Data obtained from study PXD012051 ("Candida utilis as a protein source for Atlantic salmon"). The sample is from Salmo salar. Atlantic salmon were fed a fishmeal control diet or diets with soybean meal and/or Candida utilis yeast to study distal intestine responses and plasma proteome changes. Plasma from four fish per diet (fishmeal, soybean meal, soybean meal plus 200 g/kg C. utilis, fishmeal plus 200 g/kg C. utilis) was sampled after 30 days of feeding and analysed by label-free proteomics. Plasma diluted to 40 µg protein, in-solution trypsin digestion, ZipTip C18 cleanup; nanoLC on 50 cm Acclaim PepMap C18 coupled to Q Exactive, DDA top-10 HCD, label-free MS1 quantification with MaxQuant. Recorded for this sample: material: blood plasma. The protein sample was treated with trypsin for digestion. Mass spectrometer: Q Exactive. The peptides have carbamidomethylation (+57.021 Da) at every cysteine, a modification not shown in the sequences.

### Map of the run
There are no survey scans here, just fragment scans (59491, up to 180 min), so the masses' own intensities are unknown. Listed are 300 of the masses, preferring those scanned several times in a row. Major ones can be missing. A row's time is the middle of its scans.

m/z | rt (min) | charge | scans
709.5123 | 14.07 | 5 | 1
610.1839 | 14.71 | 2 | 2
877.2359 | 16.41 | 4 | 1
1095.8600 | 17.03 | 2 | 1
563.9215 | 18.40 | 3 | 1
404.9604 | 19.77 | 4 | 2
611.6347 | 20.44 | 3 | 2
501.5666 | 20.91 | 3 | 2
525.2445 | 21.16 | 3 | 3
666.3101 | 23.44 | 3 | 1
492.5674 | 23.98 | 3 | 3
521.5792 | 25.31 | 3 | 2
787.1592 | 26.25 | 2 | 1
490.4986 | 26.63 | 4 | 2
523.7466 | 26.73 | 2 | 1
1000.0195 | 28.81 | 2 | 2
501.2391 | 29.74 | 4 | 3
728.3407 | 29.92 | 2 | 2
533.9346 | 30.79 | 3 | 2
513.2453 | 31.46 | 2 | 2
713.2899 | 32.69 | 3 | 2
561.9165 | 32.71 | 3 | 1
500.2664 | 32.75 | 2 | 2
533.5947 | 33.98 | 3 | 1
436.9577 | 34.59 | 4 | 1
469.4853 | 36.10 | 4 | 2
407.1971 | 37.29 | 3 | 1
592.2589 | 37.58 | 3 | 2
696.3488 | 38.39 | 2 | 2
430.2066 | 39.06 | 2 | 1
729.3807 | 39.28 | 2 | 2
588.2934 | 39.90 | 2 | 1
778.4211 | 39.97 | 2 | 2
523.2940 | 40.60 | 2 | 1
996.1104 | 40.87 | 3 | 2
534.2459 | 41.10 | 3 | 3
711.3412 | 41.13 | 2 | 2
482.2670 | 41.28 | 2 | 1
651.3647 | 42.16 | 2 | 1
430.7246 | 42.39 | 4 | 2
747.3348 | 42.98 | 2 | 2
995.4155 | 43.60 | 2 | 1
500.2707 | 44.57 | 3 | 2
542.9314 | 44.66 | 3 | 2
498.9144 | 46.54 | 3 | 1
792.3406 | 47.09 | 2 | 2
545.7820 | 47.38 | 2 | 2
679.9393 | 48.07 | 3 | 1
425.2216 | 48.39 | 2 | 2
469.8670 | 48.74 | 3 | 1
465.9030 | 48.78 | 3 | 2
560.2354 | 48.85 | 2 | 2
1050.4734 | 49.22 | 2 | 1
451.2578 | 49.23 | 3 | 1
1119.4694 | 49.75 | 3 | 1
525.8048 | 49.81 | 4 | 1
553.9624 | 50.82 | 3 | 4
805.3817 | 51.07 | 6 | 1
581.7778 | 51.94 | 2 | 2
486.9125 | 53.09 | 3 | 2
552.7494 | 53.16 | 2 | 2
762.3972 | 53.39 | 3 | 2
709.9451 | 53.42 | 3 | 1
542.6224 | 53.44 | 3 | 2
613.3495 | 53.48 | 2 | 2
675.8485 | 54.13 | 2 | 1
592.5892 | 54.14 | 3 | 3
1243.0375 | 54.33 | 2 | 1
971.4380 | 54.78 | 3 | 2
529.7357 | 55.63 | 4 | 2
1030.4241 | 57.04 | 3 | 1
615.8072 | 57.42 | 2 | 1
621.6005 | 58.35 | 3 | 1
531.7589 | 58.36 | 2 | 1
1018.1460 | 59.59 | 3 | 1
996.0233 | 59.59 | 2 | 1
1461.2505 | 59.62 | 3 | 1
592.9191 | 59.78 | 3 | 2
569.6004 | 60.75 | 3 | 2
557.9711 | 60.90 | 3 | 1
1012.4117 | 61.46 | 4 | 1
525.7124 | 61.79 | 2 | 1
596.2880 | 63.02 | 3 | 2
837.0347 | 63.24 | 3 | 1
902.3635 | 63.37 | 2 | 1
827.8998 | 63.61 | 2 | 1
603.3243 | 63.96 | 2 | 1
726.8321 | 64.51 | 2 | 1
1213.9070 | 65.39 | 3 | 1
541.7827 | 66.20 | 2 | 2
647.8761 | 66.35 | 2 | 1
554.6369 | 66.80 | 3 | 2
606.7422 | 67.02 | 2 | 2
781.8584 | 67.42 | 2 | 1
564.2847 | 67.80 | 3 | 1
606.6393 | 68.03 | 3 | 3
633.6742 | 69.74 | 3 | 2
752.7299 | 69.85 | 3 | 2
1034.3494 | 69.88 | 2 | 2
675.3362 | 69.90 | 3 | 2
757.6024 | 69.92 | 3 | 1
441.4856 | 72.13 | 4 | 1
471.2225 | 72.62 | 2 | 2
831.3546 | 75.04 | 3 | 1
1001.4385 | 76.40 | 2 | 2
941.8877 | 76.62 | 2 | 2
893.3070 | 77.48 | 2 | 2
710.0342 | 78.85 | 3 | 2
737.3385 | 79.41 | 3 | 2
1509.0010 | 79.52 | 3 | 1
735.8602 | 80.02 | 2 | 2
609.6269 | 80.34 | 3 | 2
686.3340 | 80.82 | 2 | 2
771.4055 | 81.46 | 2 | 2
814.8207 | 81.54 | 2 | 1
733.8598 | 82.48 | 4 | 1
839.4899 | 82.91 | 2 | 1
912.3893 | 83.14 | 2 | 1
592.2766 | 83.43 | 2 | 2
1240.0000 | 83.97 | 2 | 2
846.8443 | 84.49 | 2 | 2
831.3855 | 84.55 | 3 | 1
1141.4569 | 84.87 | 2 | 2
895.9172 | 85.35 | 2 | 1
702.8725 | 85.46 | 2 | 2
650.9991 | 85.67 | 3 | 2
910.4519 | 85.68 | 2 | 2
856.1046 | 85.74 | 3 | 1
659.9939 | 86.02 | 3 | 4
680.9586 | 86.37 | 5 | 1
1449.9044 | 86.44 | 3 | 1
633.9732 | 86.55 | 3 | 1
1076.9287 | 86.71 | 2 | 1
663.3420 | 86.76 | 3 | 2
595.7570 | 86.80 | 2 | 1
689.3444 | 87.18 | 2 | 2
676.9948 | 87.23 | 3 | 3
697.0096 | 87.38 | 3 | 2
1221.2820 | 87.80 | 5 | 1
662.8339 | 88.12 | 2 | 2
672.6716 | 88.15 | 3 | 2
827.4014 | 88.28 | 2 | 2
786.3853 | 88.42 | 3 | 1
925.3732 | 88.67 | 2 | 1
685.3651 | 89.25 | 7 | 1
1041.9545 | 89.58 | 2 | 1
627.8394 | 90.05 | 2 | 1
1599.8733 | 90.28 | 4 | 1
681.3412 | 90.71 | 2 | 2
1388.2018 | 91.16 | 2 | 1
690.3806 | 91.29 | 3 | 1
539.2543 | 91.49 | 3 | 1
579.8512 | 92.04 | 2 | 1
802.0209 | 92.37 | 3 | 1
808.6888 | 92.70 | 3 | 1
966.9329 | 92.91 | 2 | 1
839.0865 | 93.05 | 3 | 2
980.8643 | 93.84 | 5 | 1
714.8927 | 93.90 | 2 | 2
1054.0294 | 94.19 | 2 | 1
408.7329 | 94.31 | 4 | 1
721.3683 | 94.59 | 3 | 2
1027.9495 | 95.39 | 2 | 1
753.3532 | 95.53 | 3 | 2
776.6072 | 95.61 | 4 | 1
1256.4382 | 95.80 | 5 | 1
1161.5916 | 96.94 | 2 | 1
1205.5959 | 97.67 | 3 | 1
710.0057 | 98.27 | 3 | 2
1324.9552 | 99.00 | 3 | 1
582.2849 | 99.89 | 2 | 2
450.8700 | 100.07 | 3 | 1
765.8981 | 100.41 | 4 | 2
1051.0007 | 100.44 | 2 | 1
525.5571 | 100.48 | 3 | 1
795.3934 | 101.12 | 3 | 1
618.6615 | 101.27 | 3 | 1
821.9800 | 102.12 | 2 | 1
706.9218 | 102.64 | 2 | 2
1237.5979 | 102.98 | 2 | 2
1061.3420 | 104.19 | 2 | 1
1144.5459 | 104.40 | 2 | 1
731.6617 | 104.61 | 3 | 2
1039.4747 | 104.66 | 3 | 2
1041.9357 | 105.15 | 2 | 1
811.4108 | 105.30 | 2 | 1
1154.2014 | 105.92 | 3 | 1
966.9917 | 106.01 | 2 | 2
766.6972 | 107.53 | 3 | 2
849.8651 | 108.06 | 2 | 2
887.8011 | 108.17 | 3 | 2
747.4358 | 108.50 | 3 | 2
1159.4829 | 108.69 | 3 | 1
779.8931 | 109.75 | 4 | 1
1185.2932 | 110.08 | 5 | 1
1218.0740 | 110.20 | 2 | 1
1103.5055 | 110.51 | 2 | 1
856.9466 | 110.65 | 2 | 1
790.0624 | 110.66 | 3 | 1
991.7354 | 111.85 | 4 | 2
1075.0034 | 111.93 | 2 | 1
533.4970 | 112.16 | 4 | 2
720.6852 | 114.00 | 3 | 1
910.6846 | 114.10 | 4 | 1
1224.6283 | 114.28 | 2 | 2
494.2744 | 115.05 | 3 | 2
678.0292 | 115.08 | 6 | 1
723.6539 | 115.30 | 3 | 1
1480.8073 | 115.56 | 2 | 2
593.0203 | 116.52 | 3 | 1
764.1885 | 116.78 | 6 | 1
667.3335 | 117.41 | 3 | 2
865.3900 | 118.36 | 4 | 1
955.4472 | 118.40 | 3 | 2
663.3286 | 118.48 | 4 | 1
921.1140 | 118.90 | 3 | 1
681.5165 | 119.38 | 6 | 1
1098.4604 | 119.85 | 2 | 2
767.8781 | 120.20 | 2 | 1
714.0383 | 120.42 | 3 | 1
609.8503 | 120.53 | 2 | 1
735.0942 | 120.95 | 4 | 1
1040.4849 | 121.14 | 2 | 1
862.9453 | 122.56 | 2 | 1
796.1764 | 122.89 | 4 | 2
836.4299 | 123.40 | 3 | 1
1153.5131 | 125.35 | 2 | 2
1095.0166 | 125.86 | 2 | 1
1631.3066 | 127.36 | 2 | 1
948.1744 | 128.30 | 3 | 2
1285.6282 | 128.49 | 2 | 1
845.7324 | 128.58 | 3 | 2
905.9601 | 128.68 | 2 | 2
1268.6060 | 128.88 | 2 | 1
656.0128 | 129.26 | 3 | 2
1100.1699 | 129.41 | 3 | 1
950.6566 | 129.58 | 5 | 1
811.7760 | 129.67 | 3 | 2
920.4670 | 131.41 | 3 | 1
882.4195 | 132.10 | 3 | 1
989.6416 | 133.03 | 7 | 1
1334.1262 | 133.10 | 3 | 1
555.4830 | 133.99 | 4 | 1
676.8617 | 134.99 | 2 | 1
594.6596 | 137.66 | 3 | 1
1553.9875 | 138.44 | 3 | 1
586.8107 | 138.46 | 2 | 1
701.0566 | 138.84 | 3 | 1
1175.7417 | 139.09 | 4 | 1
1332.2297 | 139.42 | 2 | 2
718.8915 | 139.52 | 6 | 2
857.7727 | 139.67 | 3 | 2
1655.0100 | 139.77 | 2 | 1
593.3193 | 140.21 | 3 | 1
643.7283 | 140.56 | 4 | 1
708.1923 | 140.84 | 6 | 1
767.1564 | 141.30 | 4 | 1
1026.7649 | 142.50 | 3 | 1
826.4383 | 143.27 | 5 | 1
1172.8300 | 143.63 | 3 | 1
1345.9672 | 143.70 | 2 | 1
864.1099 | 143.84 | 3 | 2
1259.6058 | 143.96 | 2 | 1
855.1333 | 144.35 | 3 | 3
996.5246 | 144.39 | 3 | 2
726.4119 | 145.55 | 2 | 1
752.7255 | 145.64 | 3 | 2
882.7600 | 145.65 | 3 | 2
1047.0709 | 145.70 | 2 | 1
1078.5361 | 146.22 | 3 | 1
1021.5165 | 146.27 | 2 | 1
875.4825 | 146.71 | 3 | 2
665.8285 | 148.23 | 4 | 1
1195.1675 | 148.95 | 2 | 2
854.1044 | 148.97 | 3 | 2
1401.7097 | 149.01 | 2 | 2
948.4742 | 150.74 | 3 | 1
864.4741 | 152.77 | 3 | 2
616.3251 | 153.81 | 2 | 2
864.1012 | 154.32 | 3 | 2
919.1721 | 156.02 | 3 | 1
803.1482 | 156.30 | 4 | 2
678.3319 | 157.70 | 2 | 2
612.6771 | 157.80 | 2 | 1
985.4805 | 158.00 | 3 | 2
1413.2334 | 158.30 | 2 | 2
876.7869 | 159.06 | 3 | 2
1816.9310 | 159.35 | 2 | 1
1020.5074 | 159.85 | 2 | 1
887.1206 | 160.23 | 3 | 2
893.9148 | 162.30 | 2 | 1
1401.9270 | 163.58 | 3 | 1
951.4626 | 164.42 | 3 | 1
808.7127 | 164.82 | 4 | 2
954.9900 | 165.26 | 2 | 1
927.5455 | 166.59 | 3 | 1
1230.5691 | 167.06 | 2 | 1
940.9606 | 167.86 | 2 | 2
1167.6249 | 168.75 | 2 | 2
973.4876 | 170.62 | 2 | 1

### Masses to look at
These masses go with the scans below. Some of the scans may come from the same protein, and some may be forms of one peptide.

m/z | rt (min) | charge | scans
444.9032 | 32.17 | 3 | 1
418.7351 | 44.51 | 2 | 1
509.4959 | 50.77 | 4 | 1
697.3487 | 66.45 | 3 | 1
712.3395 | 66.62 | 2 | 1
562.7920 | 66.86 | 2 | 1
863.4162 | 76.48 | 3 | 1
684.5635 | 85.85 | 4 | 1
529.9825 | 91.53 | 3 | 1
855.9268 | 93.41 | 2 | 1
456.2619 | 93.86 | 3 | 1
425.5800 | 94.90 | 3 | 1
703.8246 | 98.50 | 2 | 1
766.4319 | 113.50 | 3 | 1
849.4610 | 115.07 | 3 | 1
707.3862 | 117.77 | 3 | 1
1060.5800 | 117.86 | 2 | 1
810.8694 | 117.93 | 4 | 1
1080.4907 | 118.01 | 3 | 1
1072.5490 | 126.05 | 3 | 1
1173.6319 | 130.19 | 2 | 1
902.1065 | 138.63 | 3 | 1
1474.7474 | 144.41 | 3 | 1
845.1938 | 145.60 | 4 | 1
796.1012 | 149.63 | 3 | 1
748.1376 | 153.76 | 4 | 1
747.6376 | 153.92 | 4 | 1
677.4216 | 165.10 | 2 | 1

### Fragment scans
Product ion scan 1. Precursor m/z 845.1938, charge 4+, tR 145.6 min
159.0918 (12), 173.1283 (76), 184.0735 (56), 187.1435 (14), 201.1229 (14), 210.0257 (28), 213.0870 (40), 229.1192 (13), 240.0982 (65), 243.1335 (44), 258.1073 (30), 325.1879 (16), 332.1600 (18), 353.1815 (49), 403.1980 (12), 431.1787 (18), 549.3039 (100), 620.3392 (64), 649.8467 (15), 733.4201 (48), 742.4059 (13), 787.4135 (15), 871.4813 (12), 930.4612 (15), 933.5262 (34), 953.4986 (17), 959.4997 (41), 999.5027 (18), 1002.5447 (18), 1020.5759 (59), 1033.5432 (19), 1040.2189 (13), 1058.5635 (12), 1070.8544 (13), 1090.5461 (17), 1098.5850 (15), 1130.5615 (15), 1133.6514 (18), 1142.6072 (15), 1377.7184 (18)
Best match: EQLEATAEDLRTTLEGKIDELSSLIAPYAAK isolated at M+2 (0.90)
Protein: Apolipoprotein Eb (apoeb, A0A1S3N6Y0)
Peak identities:
mz,ion
201.1229,y2-NH3
229.1192,int DL
240.0982,b2-H2O
243.1335,int LE
258.1073,b2
332.1600,int APY
353.1815,b3-H2O
403.1980,int APYA
549.3039,y5
620.3392,y6
733.4201,y7
933.5262,y9
959.4997,y27³⁺
1020.5759,y10
1040.2189,y29³⁺
1133.6514,y11
1377.7184,y13

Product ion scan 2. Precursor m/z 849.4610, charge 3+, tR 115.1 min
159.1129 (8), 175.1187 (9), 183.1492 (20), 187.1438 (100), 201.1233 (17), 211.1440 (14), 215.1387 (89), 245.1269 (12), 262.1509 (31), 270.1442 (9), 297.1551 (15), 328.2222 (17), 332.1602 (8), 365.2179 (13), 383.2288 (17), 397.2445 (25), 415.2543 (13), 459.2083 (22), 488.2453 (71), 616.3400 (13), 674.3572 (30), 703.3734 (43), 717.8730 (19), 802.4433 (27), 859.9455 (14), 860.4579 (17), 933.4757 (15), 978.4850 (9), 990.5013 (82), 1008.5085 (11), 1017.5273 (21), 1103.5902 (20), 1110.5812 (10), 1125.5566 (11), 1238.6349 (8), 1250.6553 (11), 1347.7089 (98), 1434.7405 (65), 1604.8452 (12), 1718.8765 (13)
Best match: TLLSVGGTVNGLSPFIGMVSKPESR (0.99)
Protein: chitinase (LOC106565309, A0A1S3LA77)
Peak identities:
mz,ion
175.1187,y1
187.1438,a2
201.1233,int LS
215.1387,b2
245.1269,y2-NH3
262.1509,y2
328.2222,b3
332.1602,int SPF
397.2445,b4-H2O
415.2543,b4
488.2453,y4
616.3400,y5
674.3572,y12²⁺
703.3734,y6
717.8730,y13²⁺
802.4433,y7
859.9455,y16²⁺
933.4757,y8
990.5013,y9
1008.5085,y20-NH3²⁺
1103.5902,y10
1250.6553,y11
1347.7089,y12
1434.7405,y13
1604.8452,y15
1718.8765,y16

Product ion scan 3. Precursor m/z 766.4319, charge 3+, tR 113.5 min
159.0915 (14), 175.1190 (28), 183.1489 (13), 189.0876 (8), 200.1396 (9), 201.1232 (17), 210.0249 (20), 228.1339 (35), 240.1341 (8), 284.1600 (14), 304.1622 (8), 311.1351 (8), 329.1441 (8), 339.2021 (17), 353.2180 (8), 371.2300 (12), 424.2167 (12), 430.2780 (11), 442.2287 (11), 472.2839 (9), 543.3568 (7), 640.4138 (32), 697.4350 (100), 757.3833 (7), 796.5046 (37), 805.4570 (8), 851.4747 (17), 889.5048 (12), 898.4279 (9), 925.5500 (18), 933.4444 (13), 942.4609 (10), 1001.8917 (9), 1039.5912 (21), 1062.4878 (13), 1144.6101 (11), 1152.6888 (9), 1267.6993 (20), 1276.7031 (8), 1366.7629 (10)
Best match: STISAVWGKVDINEVGPLALAR isolated at M+1 (0.99)
Protein: Hemoglobin subunit beta-1 (HBB1, C0H824) (or a close relative)
Peak identities:
mz,ion
159.0915,imm(W)
175.1190,y1
189.0876,b2
200.1396,int IN-CO
201.1232,int IS
228.1339,int IN
284.1600,b3-H2O
339.2021,int GPLA
371.2300,int ISAV
430.2780,y4
442.2287,b5-H2O
543.3568,y5
640.4138,y6
697.4350,y7
796.5046,y8
925.5500,y9
1039.5912,y10
1144.6101,b11
1267.6993,y12
1366.7629,y13

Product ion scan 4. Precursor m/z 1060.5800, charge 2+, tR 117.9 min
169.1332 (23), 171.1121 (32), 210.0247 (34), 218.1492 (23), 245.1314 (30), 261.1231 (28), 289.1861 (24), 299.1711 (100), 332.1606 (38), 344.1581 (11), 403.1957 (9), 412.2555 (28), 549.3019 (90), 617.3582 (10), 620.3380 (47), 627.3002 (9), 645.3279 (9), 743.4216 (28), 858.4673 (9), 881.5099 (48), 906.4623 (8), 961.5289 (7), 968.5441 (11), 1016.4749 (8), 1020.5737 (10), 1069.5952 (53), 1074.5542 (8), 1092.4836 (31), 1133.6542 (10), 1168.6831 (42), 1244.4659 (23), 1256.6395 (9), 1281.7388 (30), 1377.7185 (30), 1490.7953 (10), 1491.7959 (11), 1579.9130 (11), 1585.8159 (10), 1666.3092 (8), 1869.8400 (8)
Best match: TTLEGKIDELSSLIAPYAAK (0.90)
Protein: Apolipoprotein Eb (apoeb, A0A1S3N6Y0)
Peak identities:
mz,ion
218.1492,y2
289.1861,y3
332.1606,int APY
403.1957,int APYA
549.3019,y5
620.3380,y6
743.4216,b7
1020.5737,y10
1133.6542,y11
1256.6395,b12-H2O
1377.7185,y13
1490.7953,y14
1491.7959,y14 13C

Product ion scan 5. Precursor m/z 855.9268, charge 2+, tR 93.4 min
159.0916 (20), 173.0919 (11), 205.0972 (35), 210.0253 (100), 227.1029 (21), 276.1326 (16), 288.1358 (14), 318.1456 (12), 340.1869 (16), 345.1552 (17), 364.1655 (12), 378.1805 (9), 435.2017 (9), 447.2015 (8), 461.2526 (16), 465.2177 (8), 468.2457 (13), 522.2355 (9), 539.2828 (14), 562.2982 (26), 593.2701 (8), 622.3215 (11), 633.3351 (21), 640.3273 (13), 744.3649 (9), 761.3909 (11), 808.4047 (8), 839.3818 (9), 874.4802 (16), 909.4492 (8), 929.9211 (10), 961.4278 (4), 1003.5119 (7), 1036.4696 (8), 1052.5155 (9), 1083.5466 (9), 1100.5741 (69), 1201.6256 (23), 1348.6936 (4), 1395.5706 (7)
Best match: FGASFTPEIQATWQK (0.99)
Protein: Hemoglobin subunit beta-1 (HBB1, C0H824) (or a close relative)
Peak identities:
mz,ion
159.0916,imm(W)
173.0919,int AT
205.0972,b2
227.1029,int PE
276.1326,b3
288.1358,int TW
340.1869,int PEI
345.1552,b4-H2O
461.2526,y3
468.2457,int PEIQ
539.2828,int PEIQA
562.2982,y4
593.2701,b6-H2O
633.3351,y5
640.3273,int PEIQAT
744.3649,y6-NH3
761.3909,y6
874.4802,y7
1003.5119,y8
1083.5466,y9-NH3
1100.5741,y9
1201.6256,y10
1348.6936,y11

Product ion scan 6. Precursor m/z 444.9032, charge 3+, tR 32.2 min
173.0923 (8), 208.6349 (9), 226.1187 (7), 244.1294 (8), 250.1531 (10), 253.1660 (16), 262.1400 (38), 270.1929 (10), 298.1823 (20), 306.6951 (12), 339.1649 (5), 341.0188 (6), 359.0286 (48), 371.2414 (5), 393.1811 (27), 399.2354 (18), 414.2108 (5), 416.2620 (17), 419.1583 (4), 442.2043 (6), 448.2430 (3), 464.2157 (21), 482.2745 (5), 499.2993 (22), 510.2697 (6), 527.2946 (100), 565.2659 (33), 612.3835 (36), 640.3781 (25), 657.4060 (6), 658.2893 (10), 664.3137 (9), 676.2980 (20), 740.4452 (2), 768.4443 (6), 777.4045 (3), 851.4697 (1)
Best match: IREQLQTAMDK (0.99)
Protein: Apolipoprotein Eb (apoeb, A0A1S3N6Y0)
Peak identities:
mz,ion
173.0923,int TA
244.1294,y2-H2O
253.1660,b2-NH3
262.1400,y2
270.1929,b2
371.2414,a3
393.1811,y3
399.2354,b3
414.2108,int REQ
419.1583,int TAMD
464.2157,y4
499.2993,a4
510.2697,b4-NH3
527.2946,b4
565.2659,y5
612.3835,a5
640.3781,b5
676.2980,y6-NH3
740.4452,a6
768.4443,b6
851.4697,b7-H2O

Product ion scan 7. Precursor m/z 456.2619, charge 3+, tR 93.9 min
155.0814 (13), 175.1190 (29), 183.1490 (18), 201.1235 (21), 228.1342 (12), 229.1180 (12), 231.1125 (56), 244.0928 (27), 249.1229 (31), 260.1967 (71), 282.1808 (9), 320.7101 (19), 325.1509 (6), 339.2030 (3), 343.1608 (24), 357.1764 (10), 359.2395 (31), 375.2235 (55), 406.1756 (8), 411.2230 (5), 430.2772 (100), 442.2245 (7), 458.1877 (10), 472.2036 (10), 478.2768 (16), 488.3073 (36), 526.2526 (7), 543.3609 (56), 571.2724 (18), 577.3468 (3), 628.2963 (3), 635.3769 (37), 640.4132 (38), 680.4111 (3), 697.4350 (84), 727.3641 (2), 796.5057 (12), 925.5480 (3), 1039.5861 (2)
Best match: VDINEVGPLALAR (0.99)
Protein: Hemoglobin subunit beta-1 (HBB1, C0H824) (or a close relative)
Peak identities:
mz,ion
155.0814,int GP
175.1190,y1
201.1235,int DI-CO
228.1342,int IN
229.1180,int DI
244.0928,int NE
282.1808,int PLA
320.7101,y6²⁺
339.2030,int GPLA
343.1608,int DIN
357.1764,int INE
359.2395,y3
430.2772,y4
442.2245,b4
472.2036,int DINE
543.3609,y5
571.2724,b5
640.4132,y6
680.4111,y7-NH3
697.4350,y7
727.3641,b7
796.5057,y8
925.5480,y9
1039.5861,y10

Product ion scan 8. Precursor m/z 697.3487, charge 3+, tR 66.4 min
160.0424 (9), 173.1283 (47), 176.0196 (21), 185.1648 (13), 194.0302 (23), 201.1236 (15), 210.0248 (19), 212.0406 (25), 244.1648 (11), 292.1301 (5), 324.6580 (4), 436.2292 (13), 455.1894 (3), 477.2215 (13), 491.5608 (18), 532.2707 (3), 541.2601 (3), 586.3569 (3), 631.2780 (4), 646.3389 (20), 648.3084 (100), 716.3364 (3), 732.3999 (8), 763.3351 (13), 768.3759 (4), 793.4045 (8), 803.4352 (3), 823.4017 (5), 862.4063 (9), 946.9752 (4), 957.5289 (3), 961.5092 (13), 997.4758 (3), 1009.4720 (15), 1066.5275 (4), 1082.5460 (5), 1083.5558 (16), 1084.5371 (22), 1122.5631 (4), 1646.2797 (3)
Best match: SLSETHANKLFVDPDNFR (0.90)
Protein: a variant or close relative of Hemoglobin subunit beta-1 (HBB1, C0H824)
Peak identities:
mz,ion
173.1283,a2
201.1236,b2
324.6580,y5²⁺
436.2292,y3
455.1894,int SETH
631.2780,y5-NH3
648.3084,y5
763.3351,y6
862.4063,y7
1009.4720,y8
1122.5631,y9

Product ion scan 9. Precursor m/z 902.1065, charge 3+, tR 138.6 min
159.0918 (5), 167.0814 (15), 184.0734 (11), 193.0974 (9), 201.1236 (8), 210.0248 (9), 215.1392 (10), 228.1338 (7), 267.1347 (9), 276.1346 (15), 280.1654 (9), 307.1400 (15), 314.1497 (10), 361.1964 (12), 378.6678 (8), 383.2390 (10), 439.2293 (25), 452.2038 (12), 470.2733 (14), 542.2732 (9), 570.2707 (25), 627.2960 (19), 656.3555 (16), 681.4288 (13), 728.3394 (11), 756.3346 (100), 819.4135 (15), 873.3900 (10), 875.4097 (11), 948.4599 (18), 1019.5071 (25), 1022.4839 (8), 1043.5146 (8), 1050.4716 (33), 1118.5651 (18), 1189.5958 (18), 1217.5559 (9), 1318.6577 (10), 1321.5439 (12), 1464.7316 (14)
Best match: unassigned

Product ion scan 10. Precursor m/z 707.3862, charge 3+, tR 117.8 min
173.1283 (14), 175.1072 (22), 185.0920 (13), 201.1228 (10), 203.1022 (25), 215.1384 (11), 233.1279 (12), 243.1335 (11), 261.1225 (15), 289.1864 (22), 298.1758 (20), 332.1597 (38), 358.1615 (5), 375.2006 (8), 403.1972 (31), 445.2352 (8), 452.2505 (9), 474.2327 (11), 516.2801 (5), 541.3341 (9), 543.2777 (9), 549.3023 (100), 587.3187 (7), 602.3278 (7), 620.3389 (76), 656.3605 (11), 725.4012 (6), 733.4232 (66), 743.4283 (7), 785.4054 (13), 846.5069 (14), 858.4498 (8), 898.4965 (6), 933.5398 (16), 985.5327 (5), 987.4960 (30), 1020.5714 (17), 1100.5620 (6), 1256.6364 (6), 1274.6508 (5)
The same neutral mass as scan 4, at another charge and at about the same time. The peaks in common include scan 4's b7, y3, y5, y6 and y10.
Best match: TTLEGKIDELSSLIAPYAAK (0.99)
Protein: Apolipoprotein Eb (apoeb, A0A1S3N6Y0)
Peak identities:
mz,ion
175.1072,a2
185.0920,b2-H2O
201.1228,y2-NH3
203.1022,b2
215.1384,int TL
233.1279,int PY-CO
243.1335,int LE
261.1225,int PY
289.1864,y3
298.1758,b3-H2O
332.1597,int APY
358.1615,int IDE
403.1972,int APYA
452.2505,y4
549.3023,y5
602.3278,y17³⁺
620.3389,y6
733.4232,y7
743.4283,b7
846.5069,y8
858.4498,b8
933.5398,y9
987.4960,b9
1020.5714,y10
1256.6364,b12-H2O
1274.6508,b12

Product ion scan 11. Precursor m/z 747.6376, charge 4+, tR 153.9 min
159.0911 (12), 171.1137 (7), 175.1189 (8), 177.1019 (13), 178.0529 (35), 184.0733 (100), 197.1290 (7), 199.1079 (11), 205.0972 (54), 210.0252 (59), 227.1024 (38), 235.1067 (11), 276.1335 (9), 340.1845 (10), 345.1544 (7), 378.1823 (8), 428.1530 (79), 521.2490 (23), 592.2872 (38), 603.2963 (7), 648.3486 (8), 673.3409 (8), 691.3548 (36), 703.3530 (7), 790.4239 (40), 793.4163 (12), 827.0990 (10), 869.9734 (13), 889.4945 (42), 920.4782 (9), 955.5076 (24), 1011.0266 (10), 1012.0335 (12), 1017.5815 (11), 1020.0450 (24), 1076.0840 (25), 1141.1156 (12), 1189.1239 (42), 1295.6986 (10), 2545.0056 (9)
Best match: FGASFTPEIQATWQKFMKVVVAAMGSR (0.99)
Protein: Hemoglobin subunit beta-1 (HBB1, C0H824) (or a close relative)
Peak identities:
mz,ion
159.0911,imm(W)
171.1137,int VA
175.1189,y1
177.1019,a2
199.1079,int TP
205.0972,b2
227.1024,int PE
235.1067,int SF
276.1335,b3
340.1845,int PEI
345.1544,b4-H2O
521.2490,y5
592.2872,y6
648.3486,y12²⁺
673.3409,y7-H2O
691.3548,y7
790.4239,y8
889.4945,y9
955.5076,y17²⁺
1011.0266,y18-NH3²⁺
1017.5815,y10
1076.0840,y19²⁺
1189.1239,y21²⁺
1295.6986,y12

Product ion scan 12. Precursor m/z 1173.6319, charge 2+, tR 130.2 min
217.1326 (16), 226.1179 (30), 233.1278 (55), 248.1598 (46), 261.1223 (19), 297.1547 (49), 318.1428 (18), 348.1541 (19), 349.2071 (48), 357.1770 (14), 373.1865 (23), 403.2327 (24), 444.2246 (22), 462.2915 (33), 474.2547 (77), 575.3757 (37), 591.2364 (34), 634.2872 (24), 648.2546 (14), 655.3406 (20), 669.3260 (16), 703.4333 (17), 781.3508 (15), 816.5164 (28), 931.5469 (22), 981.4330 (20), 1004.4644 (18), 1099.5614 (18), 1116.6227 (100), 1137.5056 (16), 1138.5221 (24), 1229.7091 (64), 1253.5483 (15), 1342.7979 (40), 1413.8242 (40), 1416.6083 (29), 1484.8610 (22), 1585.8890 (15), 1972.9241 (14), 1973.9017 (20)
Best match: LGPYSQDTAALLGQDLQLLTTK (0.99)
Protein: a variant or close relative of Apolipoprotein Eb (apoeb, A0A1S3N6Y0)
Peak identities:
mz,ion
233.1278,int PY-CO
248.1598,y2
261.1223,int PY
318.1428,int GPY
348.1541,int PYS
349.2071,y3
357.1770,int QDL
462.2915,y4
575.3757,y5
591.2364,int PYSQD
703.4333,y6
816.5164,y7
931.5469,y8
1004.4644,b10
1116.6227,y10
1229.7091,y11
1342.7979,y12
1413.8242,y13
1484.8610,y14
Another precursor seems to contribute: FPQPAQFIYDGVAEFCPETK [z=2] - b3 373.1865, y4 474.2547, y5 634.2872, y6 781.3508, y8 981.4330

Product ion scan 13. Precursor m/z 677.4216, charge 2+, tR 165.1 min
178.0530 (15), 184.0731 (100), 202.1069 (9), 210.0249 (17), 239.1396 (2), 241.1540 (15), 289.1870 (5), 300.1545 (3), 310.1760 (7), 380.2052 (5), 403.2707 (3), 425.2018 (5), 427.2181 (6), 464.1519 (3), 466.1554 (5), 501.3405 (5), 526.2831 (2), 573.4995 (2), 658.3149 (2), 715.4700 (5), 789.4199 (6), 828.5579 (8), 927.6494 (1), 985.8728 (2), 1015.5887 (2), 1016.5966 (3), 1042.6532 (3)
Best match: (fo)-VLADVLTIVIAAK (0.85)
Protein: Hemoglobin subunit beta-1 (HBB1, C0H824) (or a close relative)
Peak identities:
mz,ion
241.1540,b2
289.1870,y3
300.1545,int LAD
427.2181,b4
501.3405,y5
526.2831,b5
715.4700,y7
828.5579,y8
1042.6532,y10

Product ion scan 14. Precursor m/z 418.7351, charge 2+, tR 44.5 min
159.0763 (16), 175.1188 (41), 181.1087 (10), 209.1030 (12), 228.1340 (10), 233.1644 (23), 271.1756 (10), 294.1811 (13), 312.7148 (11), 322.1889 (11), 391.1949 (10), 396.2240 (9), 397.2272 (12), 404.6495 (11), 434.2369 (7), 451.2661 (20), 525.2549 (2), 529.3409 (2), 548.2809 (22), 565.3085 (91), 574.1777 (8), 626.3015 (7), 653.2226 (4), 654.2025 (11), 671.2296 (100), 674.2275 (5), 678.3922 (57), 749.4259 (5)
Best match: SAINYLR (0.99)
Protein: chitinase (LOC106565309, A0A1S3LA77)
Peak identities:
mz,ion
159.0763,b2
175.1188,y1
228.1340,int IN
271.1756,y2-NH3
391.1949,int INY
434.2369,y3-NH3
451.2661,y3
548.2809,y4-NH3
565.3085,y4
678.3922,y5
749.4259,y6

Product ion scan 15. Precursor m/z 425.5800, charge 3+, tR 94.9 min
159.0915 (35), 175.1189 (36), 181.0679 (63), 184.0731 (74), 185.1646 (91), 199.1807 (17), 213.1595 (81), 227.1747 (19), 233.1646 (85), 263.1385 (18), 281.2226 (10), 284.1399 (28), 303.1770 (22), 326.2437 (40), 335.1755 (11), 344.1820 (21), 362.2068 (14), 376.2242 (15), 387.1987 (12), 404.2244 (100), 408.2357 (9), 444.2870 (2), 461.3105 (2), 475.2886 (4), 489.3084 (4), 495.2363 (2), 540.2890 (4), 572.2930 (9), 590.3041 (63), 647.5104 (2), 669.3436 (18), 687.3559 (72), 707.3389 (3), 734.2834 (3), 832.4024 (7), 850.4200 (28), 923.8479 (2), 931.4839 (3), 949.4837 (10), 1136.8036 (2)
Best match: VLIVYPWTQR (0.99)
Protein: Hemoglobin subunit beta-1 (HBB1, C0H824) (or a close relative)
Peak identities:
mz,ion
159.0915,imm(W)
175.1189,y1
185.1646,a2
199.1807,int LI-CO
213.1595,b2
227.1747,int LI
263.1385,int VY
284.1399,int PW
303.1770,y2
326.2437,b3
335.1755,y5-H2O²⁺
344.1820,y5²⁺
376.2242,int IVY
387.1987,y3-NH3
404.2244,y3
489.3084,int LIVY
572.2930,y4-H2O
590.3041,y4
669.3436,y5-H2O
687.3559,y5
832.4024,y6-H2O
850.4200,y6
931.4839,y7-H2O
949.4837,y7

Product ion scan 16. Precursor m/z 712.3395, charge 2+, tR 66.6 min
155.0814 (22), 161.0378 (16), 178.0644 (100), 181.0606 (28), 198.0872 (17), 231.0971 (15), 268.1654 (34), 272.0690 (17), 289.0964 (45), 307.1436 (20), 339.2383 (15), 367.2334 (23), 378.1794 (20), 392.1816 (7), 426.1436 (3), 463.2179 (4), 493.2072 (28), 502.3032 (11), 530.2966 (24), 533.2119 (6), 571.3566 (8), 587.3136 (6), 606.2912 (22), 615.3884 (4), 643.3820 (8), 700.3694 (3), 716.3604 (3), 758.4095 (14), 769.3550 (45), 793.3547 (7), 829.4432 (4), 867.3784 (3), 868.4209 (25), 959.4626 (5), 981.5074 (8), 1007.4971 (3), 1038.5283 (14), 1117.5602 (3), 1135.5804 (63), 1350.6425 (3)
Best match: CQPGLVYIDACK (0.99)
Protein: chitinase (LOC106565309, A0A1S3LA77)
Peak identities:
mz,ion
155.0814,int PG
268.1654,int PGL
272.0690,b2-NH3
289.0964,b2
307.1436,y2
367.2334,int PGLV
378.1794,y3
392.1816,int YID
426.1436,b4-NH3
463.2179,int YIDA
493.2072,y4
530.2966,int PGLVY
606.2912,y5
643.3820,int PGLVYI
769.3550,y6
868.4209,y7
981.5074,y8
1038.5283,y9
1117.5602,y10-H2O
1135.5804,y10

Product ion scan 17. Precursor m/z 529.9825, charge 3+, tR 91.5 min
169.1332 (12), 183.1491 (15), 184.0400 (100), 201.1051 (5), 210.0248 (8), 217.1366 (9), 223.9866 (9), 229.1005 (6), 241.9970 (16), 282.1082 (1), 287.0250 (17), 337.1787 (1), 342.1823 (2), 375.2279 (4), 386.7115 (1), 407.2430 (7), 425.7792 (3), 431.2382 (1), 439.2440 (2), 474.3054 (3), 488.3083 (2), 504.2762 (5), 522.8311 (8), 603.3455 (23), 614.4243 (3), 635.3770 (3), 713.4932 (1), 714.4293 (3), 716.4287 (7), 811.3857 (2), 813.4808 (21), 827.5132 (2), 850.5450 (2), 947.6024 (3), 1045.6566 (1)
Best match: LFIRKDPIVITDR isolated at M+2 (0.80)
Protein: Xin actin-binding repeat-containing protein 2-like isoform X1 (LOC106574559, A0A1S3MSC9), if the peptide is right
Peak identities:
mz,ion
407.2430,y7²⁺
504.2762,y4
603.3455,y5
716.4287,y6
813.4808,y7

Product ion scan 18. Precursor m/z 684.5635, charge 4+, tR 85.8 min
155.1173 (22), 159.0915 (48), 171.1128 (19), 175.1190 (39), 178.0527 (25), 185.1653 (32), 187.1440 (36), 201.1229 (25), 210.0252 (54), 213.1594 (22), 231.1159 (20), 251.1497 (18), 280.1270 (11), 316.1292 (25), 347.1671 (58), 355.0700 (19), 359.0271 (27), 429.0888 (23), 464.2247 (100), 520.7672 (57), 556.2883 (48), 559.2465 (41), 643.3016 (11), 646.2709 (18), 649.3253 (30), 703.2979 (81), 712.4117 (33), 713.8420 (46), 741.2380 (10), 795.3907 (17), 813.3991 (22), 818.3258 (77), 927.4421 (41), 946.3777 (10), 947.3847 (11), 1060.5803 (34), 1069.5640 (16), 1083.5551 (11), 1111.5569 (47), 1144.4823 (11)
Best match: SHRFDGLNLAWEYPTQN(deam)GSPDGDR isolated at M+2 (0.90)
Protein: chitinase (LOC106565309, A0A1S3LA77)
Peak identities:
mz,ion
159.0915,imm(W)
171.1128,int GL
175.1190,y1
280.1270,y5²⁺
316.1292,int WE
347.1671,y3
464.2247,b8²⁺
520.7672,b9²⁺
556.2883,b10²⁺
559.2465,y5
649.3253,b11²⁺
703.2979,y7
713.8420,b12²⁺
813.3991,b7
818.3258,y8
927.4421,b8
946.3777,y9
947.3847,y9 13C
1111.5569,b10
1144.4823,y11

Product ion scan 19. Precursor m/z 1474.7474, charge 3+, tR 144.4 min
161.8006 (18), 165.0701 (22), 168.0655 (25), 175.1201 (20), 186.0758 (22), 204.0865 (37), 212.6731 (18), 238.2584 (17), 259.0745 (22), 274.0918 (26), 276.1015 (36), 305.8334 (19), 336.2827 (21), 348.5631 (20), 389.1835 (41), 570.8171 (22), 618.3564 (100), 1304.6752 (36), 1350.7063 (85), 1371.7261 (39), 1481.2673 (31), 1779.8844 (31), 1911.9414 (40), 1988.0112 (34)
Best match: unidentified

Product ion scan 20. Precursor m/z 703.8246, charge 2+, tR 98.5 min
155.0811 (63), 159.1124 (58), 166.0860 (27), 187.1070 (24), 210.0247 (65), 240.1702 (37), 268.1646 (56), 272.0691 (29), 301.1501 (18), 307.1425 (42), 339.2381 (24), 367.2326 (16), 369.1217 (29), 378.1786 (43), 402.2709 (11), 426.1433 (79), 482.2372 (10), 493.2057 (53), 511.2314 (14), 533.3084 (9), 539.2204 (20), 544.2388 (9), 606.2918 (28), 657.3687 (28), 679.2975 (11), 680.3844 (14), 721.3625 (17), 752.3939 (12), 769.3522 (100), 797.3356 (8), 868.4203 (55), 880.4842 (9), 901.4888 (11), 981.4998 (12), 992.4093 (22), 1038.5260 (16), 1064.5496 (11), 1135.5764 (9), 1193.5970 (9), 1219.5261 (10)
Against scan 16, the neutral mass is about 17.03 Da lighter. The peaks in common include that scan's y3, y4, y5, y6, y7, y8, y9 and y10. Moved by the same mass: that scan's b2 to 272.0691.
Best match: CQ(-nh3)PGLVYIDACK (0.90)
Protein: chitinase (LOC106565309, A0A1S3LA77)
Peak identities:
mz,ion
155.0811,int PG
268.1646,int PGL
272.0691,b2
307.1425,y2
367.2326,int PGLV
369.1217,b3
378.1786,y3
426.1433,b4
493.2057,y4
606.2918,y5
769.3522,y6
868.4203,y7
981.4998,y8
1038.5260,y9
1135.5764,y10

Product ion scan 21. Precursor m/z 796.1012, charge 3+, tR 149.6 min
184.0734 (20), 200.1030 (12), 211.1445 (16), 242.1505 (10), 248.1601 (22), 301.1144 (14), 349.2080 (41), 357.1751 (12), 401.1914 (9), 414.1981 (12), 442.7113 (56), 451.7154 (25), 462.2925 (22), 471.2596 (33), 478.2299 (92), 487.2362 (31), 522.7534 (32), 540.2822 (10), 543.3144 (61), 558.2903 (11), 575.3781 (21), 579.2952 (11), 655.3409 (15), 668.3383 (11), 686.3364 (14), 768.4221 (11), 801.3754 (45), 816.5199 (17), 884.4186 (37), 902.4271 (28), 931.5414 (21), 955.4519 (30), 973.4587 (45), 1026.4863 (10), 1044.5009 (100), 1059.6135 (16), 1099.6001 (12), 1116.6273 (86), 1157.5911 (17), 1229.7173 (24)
Best match: (fo)-LGPYAQDTVALLGQDLQLLTTK (0.25); alternatively LGPYAQDT(fo)VALLGQDLQLLTTK (0.10)
The site of the modification is ambiguous.
Protein: Apolipoprotein Eb (apoeb, A0A1S3N6Y0), if the peptide is right
Peak identities, assuming the first:
mz,ion
200.1030,int AQ
242.1505,int LQ
248.1601,y2
301.1144,int GQD
349.2080,y3
357.1751,int QDL
414.1981,int LGQD
462.2925,y4
575.3781,y5
816.5199,y7
931.5414,y8
955.4519,b9-H2O
973.4587,b9
1026.4863,b10-H2O
1044.5009,b10
1059.6135,y9
1099.6001,y10-NH3
1116.6273,y10
1157.5911,b11
1229.7173,y11

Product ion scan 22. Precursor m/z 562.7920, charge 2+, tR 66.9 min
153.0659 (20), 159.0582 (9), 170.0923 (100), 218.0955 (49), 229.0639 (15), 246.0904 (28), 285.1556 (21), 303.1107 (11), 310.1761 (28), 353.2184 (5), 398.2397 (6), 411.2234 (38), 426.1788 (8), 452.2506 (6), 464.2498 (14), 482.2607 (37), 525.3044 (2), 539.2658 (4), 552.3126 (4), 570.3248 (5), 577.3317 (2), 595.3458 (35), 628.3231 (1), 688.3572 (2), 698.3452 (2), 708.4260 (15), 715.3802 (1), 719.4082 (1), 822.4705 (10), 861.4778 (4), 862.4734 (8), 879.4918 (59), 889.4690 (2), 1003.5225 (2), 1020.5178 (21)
Best match: NMGNILATYK (0.99)
Protein: Hemoglobin subunit beta-1 (HBB1, C0H824) (or a close relative)
Peak identities:
mz,ion
218.0955,a2
229.0639,b2-NH3
246.0904,b2
285.1556,int GNI
303.1107,b3
310.1761,y2
398.2397,int GNIL
411.2234,y3
464.2498,y4-H2O
482.2607,y4
577.3317,y5-H2O
595.3458,y5
708.4260,y6
822.4705,y7
861.4778,y8-H2O
862.4734,y8-NH3
879.4918,y8

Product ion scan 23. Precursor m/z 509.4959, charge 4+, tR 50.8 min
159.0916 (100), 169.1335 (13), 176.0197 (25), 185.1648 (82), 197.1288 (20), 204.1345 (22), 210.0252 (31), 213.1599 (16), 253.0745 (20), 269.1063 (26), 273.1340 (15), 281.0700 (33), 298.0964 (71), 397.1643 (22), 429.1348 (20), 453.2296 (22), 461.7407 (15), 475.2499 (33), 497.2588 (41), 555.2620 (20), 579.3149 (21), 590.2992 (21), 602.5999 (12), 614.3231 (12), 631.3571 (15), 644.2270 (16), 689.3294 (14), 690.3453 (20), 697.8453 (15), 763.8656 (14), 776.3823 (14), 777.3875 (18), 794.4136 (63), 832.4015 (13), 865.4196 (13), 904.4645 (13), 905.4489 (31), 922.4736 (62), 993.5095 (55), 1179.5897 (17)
Best match: LVCHMTNWAQYRPSSGK (0.99)
Protein: chitinase (LOC106565309, A0A1S3LA77)
Peak identities:
mz,ion
159.0916,imm(W)
185.1648,a2
204.1345,y2
213.1599,b2
269.1063,int HM
298.0964,int CH
397.1643,int VCH
429.1348,int CHM
453.2296,y8-NH3²⁺
461.7407,y8²⁺
475.2499,y5
497.2588,y9²⁺
590.2992,y10²⁺
614.3231,y6-NH3
631.3571,y6
689.3294,y12-NH3²⁺
697.8453,y12²⁺
777.3875,y7-NH3
794.4136,y7
904.4645,y8-H2O
905.4489,y8-NH3
922.4736,y8
993.5095,y9
1179.5897,y10

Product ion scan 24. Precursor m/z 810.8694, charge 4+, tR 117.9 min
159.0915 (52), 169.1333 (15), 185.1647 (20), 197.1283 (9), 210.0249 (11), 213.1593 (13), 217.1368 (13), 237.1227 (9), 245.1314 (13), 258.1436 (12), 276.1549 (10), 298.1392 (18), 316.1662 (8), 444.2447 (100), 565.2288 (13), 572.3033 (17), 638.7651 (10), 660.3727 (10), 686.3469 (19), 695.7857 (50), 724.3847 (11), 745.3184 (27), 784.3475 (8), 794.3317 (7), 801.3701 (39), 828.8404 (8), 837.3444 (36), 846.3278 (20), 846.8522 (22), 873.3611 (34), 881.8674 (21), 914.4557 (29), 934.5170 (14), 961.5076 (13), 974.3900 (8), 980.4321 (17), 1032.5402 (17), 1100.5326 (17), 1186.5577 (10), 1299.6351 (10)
Best match: SSHDSVTHYDFNVDSAITYWLDNGAPAEK isolated at M+1 (0.90)
Protein: chitinase (LOC106565309, A0A1S3LA77)
Peak identities:
mz,ion
159.0915,imm(W)
258.1436,y5²⁺
276.1549,y2
298.1392,int PAE
444.2447,y4
565.2288,b10²⁺
572.3033,y6
638.7651,b11²⁺
686.3469,y7
695.7857,b12²⁺
745.3184,b13²⁺
784.3475,y8-NH3
801.3701,y8
837.3444,b15-H2O²⁺
873.3611,b16-NH3²⁺
881.8674,b16²⁺
914.4557,y9
1100.5326,y10

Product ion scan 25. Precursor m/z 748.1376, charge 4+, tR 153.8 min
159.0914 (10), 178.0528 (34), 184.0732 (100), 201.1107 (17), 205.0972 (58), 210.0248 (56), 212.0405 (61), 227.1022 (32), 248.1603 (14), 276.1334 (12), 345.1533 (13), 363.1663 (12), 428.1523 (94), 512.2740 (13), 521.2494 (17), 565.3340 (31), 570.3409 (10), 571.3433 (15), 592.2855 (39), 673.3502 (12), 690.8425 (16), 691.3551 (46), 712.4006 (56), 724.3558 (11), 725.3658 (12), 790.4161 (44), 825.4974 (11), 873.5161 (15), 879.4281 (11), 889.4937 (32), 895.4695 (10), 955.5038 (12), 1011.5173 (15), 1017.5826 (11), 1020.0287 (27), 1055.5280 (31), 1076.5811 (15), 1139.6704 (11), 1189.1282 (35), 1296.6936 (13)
Best match: FGASFTPEIQATWQKFMKVVVAAMGSR isolated at M+2 (0.85); alternatively FGASFTPEIQ(deam)ATWQKFMKVVVAAMGSR isolated at M+1 (0.05)
The extra dalton could be deamidation or an isotope peak.
Protein: Hemoglobin subunit beta-1 (HBB1, C0H824) (or a close relative)
Peak identities, assuming the first:
mz,ion
159.0914,imm(W)
205.0972,b2
276.1334,b3
345.1533,b4-H2O
363.1663,b4
521.2494,y5
592.2855,y6
673.3502,y7-H2O
691.3551,y7
712.4006,y13²⁺
790.4161,y8
889.4937,y9
955.5038,y17²⁺
1017.5826,y10
1189.1282,y21²⁺

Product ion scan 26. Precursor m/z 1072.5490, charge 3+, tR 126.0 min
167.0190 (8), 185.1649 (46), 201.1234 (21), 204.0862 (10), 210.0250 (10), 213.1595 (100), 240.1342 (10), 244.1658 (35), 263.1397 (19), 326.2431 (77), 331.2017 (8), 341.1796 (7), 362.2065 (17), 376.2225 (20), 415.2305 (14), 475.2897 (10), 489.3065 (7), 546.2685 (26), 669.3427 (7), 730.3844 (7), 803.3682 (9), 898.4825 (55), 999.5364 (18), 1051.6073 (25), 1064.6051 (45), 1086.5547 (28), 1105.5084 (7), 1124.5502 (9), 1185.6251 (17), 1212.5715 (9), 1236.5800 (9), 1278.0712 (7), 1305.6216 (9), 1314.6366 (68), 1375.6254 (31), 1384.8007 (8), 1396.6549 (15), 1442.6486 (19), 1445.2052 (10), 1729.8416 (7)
Best match: VLIVYPWTQRYFGSFGDVSTPAAIMGNPK isolated at M+1 (0.50); alternatively VLIVYPWTQ(deam)RYFGSFGDVSTPAAIMGNPK (0.40)
The extra dalton could be deamidation or an isotope peak.
Protein: Hemoglobin subunit beta-1 (HBB1, C0H824) (or a close relative)
Peak identities, assuming the first:
mz,ion
185.1649,a2
213.1595,b2
240.1342,int PAA
244.1658,y2
263.1397,int VY
326.2431,b3
341.1796,y3-NH3
376.2225,int IVY
415.2305,y4
489.3065,int LIVY
546.2685,y5
669.3427,int PWTQR
730.3844,y7
898.4825,y9
999.5364,y10
1086.5547,y11
1185.6251,y12
1305.6216,y24-NH3²⁺
1445.2052,y26²⁺

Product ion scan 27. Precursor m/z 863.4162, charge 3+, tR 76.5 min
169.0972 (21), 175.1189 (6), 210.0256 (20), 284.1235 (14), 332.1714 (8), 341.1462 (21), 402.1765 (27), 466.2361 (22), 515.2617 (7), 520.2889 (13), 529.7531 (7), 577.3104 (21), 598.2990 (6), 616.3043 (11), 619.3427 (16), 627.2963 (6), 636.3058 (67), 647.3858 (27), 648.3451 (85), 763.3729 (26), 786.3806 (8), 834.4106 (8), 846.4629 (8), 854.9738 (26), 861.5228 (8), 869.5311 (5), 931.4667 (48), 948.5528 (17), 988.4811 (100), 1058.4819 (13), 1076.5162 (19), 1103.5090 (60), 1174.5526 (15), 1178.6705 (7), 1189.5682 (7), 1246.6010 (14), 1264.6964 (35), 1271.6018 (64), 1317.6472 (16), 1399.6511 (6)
Best match: TYHLTTSNTGLGAPAN(deam)GPADAGPFTR (0.99)
Protein: chitinase (LOC106565309, A0A1S3LA77)
Peak identities:
mz,ion
169.0972,int AP
175.1189,y1
284.1235,int PAN(deam)
341.1462,int PAN(deam)G
402.1765,b3
466.2361,y9²⁺
515.2617,b4
520.2889,y4
529.7531,b10-H2O²⁺
577.3104,y5
598.2990,b5-H2O
616.3043,b5
627.2963,y13-H2O²⁺
636.3058,y13²⁺
648.3451,y6
763.3729,y7
786.3806,b7-H2O
834.4106,y8
931.4667,y9
988.4811,y10
1058.4819,b10-H2O
1076.5162,b10
1103.5090,y11
1174.5526,y12
1189.5682,b11
1246.6010,b12
1271.6018,y13
1317.6472,b13
1399.6511,y15

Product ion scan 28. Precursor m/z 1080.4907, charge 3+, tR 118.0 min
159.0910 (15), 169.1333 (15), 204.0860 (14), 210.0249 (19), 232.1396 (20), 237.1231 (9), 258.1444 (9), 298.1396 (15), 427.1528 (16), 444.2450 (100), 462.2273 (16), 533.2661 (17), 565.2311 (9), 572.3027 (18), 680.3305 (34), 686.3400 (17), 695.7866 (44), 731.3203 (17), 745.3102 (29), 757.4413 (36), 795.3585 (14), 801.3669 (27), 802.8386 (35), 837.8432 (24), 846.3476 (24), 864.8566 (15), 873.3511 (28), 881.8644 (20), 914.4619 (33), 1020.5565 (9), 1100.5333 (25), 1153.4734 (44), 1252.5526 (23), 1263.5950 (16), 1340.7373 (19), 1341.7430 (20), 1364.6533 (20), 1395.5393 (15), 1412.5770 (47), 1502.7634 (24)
Best match: SSHDSVTHYDFNVDSAITYWLDNGAPAEK (0.99)
Protein: chitinase (LOC106565309, A0A1S3LA77)
Peak identities:
mz,ion
159.0910,imm(W)
258.1444,y5²⁺
298.1396,int PAE
427.1528,b4
444.2450,y4
565.2311,b10²⁺
572.3027,y6
686.3400,y7
695.7866,b12²⁺
745.3102,b13²⁺
801.3669,y8
802.8386,b14²⁺
837.8432,b15-NH3²⁺
846.3476,b15²⁺
873.3511,b16-NH3²⁺
881.8644,b16²⁺
914.4619,y9
1100.5333,y10
1263.5950,y11
1364.6533,y12

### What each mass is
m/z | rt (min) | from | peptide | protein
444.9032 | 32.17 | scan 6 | IREQLQTAMDK | apoeb
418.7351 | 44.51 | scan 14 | SAINYLR | chitinase (A0A1S3LA77)
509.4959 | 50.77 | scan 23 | LVCHMTNWAQYRPSSGK | chitinase (A0A1S3LA77)
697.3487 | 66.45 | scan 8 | SLSETHANKLFVDPDNFR | a variant or close relative of HBB1
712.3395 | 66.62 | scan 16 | CQPGLVYIDACK | chitinase (A0A1S3LA77)
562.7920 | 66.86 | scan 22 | NMGNILATYK | HBB1 (or a close relative)
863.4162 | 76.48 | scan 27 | TYHLTTSNTGLGAPAN(deam)GPADAGPFTR | chitinase (A0A1S3LA77)
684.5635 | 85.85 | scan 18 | SHRFDGLNLAWEYPTQN(deam)GSPDGDR isolated at M+2 | chitinase (A0A1S3LA77)
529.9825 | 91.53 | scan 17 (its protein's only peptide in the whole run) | LFIRKDPIVITDR isolated at M+2 (uncertain) | Xin actin-binding repeat-containing protein 2-like isoform X1 (A0A1S3MSC9), if the peptide is right (rests on one peptide)
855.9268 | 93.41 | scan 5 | FGASFTPEIQATWQK | HBB1 (or a close relative)
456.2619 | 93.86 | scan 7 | VDINEVGPLALAR | HBB1 (or a close relative)
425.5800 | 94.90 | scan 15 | VLIVYPWTQR | HBB1 (or a close relative)
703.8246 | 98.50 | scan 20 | CQ(-nh3)PGLVYIDACK | chitinase (A0A1S3LA77)
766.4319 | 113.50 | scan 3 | STISAVWGKVDINEVGPLALAR isolated at M+1 | HBB1 (or a close relative)
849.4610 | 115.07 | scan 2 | TLLSVGGTVNGLSPFIGMVSKPESR | chitinase (A0A1S3LA77)
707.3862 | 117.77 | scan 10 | TTLEGKIDELSSLIAPYAAK | apoeb
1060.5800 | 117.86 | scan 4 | TTLEGKIDELSSLIAPYAAK | apoeb
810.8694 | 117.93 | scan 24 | SSHDSVTHYDFNVDSAITYWLDNGAPAEK isolated at M+1 | chitinase (A0A1S3LA77)
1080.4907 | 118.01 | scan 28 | SSHDSVTHYDFNVDSAITYWLDNGAPAEK | chitinase (A0A1S3LA77)
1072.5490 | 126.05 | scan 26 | VLIVYPWTQRYFGSFGDVSTPAAIMGNPK isolated at M+1 (uncertain) | HBB1 (or a close relative)
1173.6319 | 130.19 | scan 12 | LGPYSQDTAALLGQDLQLLTTK | a variant or close relative of apoeb
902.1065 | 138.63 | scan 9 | unknown | -
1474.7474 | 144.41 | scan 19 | unknown | -
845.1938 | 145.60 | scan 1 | EQLEATAEDLRTTLEGKIDELSSLIAPYAAK isolated at M+2 | apoeb
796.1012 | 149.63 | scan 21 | (fo)-LGPYAQDTVALLGQDLQLLTTK (only a guess) | apoeb, if the peptide is right
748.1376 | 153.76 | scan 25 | FGASFTPEIQATWQKFMKVVVAAMGSR isolated at M+2 | HBB1 (or a close relative)
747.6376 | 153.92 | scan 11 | FGASFTPEIQATWQKFMKVVVAAMGSR | HBB1 (or a close relative)
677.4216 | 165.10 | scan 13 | (fo)-VLADVLTIVIAAK | HBB1 (or a close relative)

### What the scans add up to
- Scans 1, 4, 6, 10 and 12: 4 peptides of Apolipoprotein Eb (apoeb, A0A1S3N6Y0) or of its close relatives. Scan 21 may belong here too.
- Scans 2, 14, 16, 18, 20, 23, 24, 27 and 28: 7 peptides of chitinase (LOC106565309, A0A1S3LA77). These scans cover residues 24-40, 93-117, 123-153, 232-260, 271-296 and 439-450 of its 455 residues.
- Scans 3, 5, 7, 8, 11, 13, 15, 22, 25 and 26: 9 peptides of Hemoglobin subunit beta-1 (HBB1, C0H824) or of its close relatives.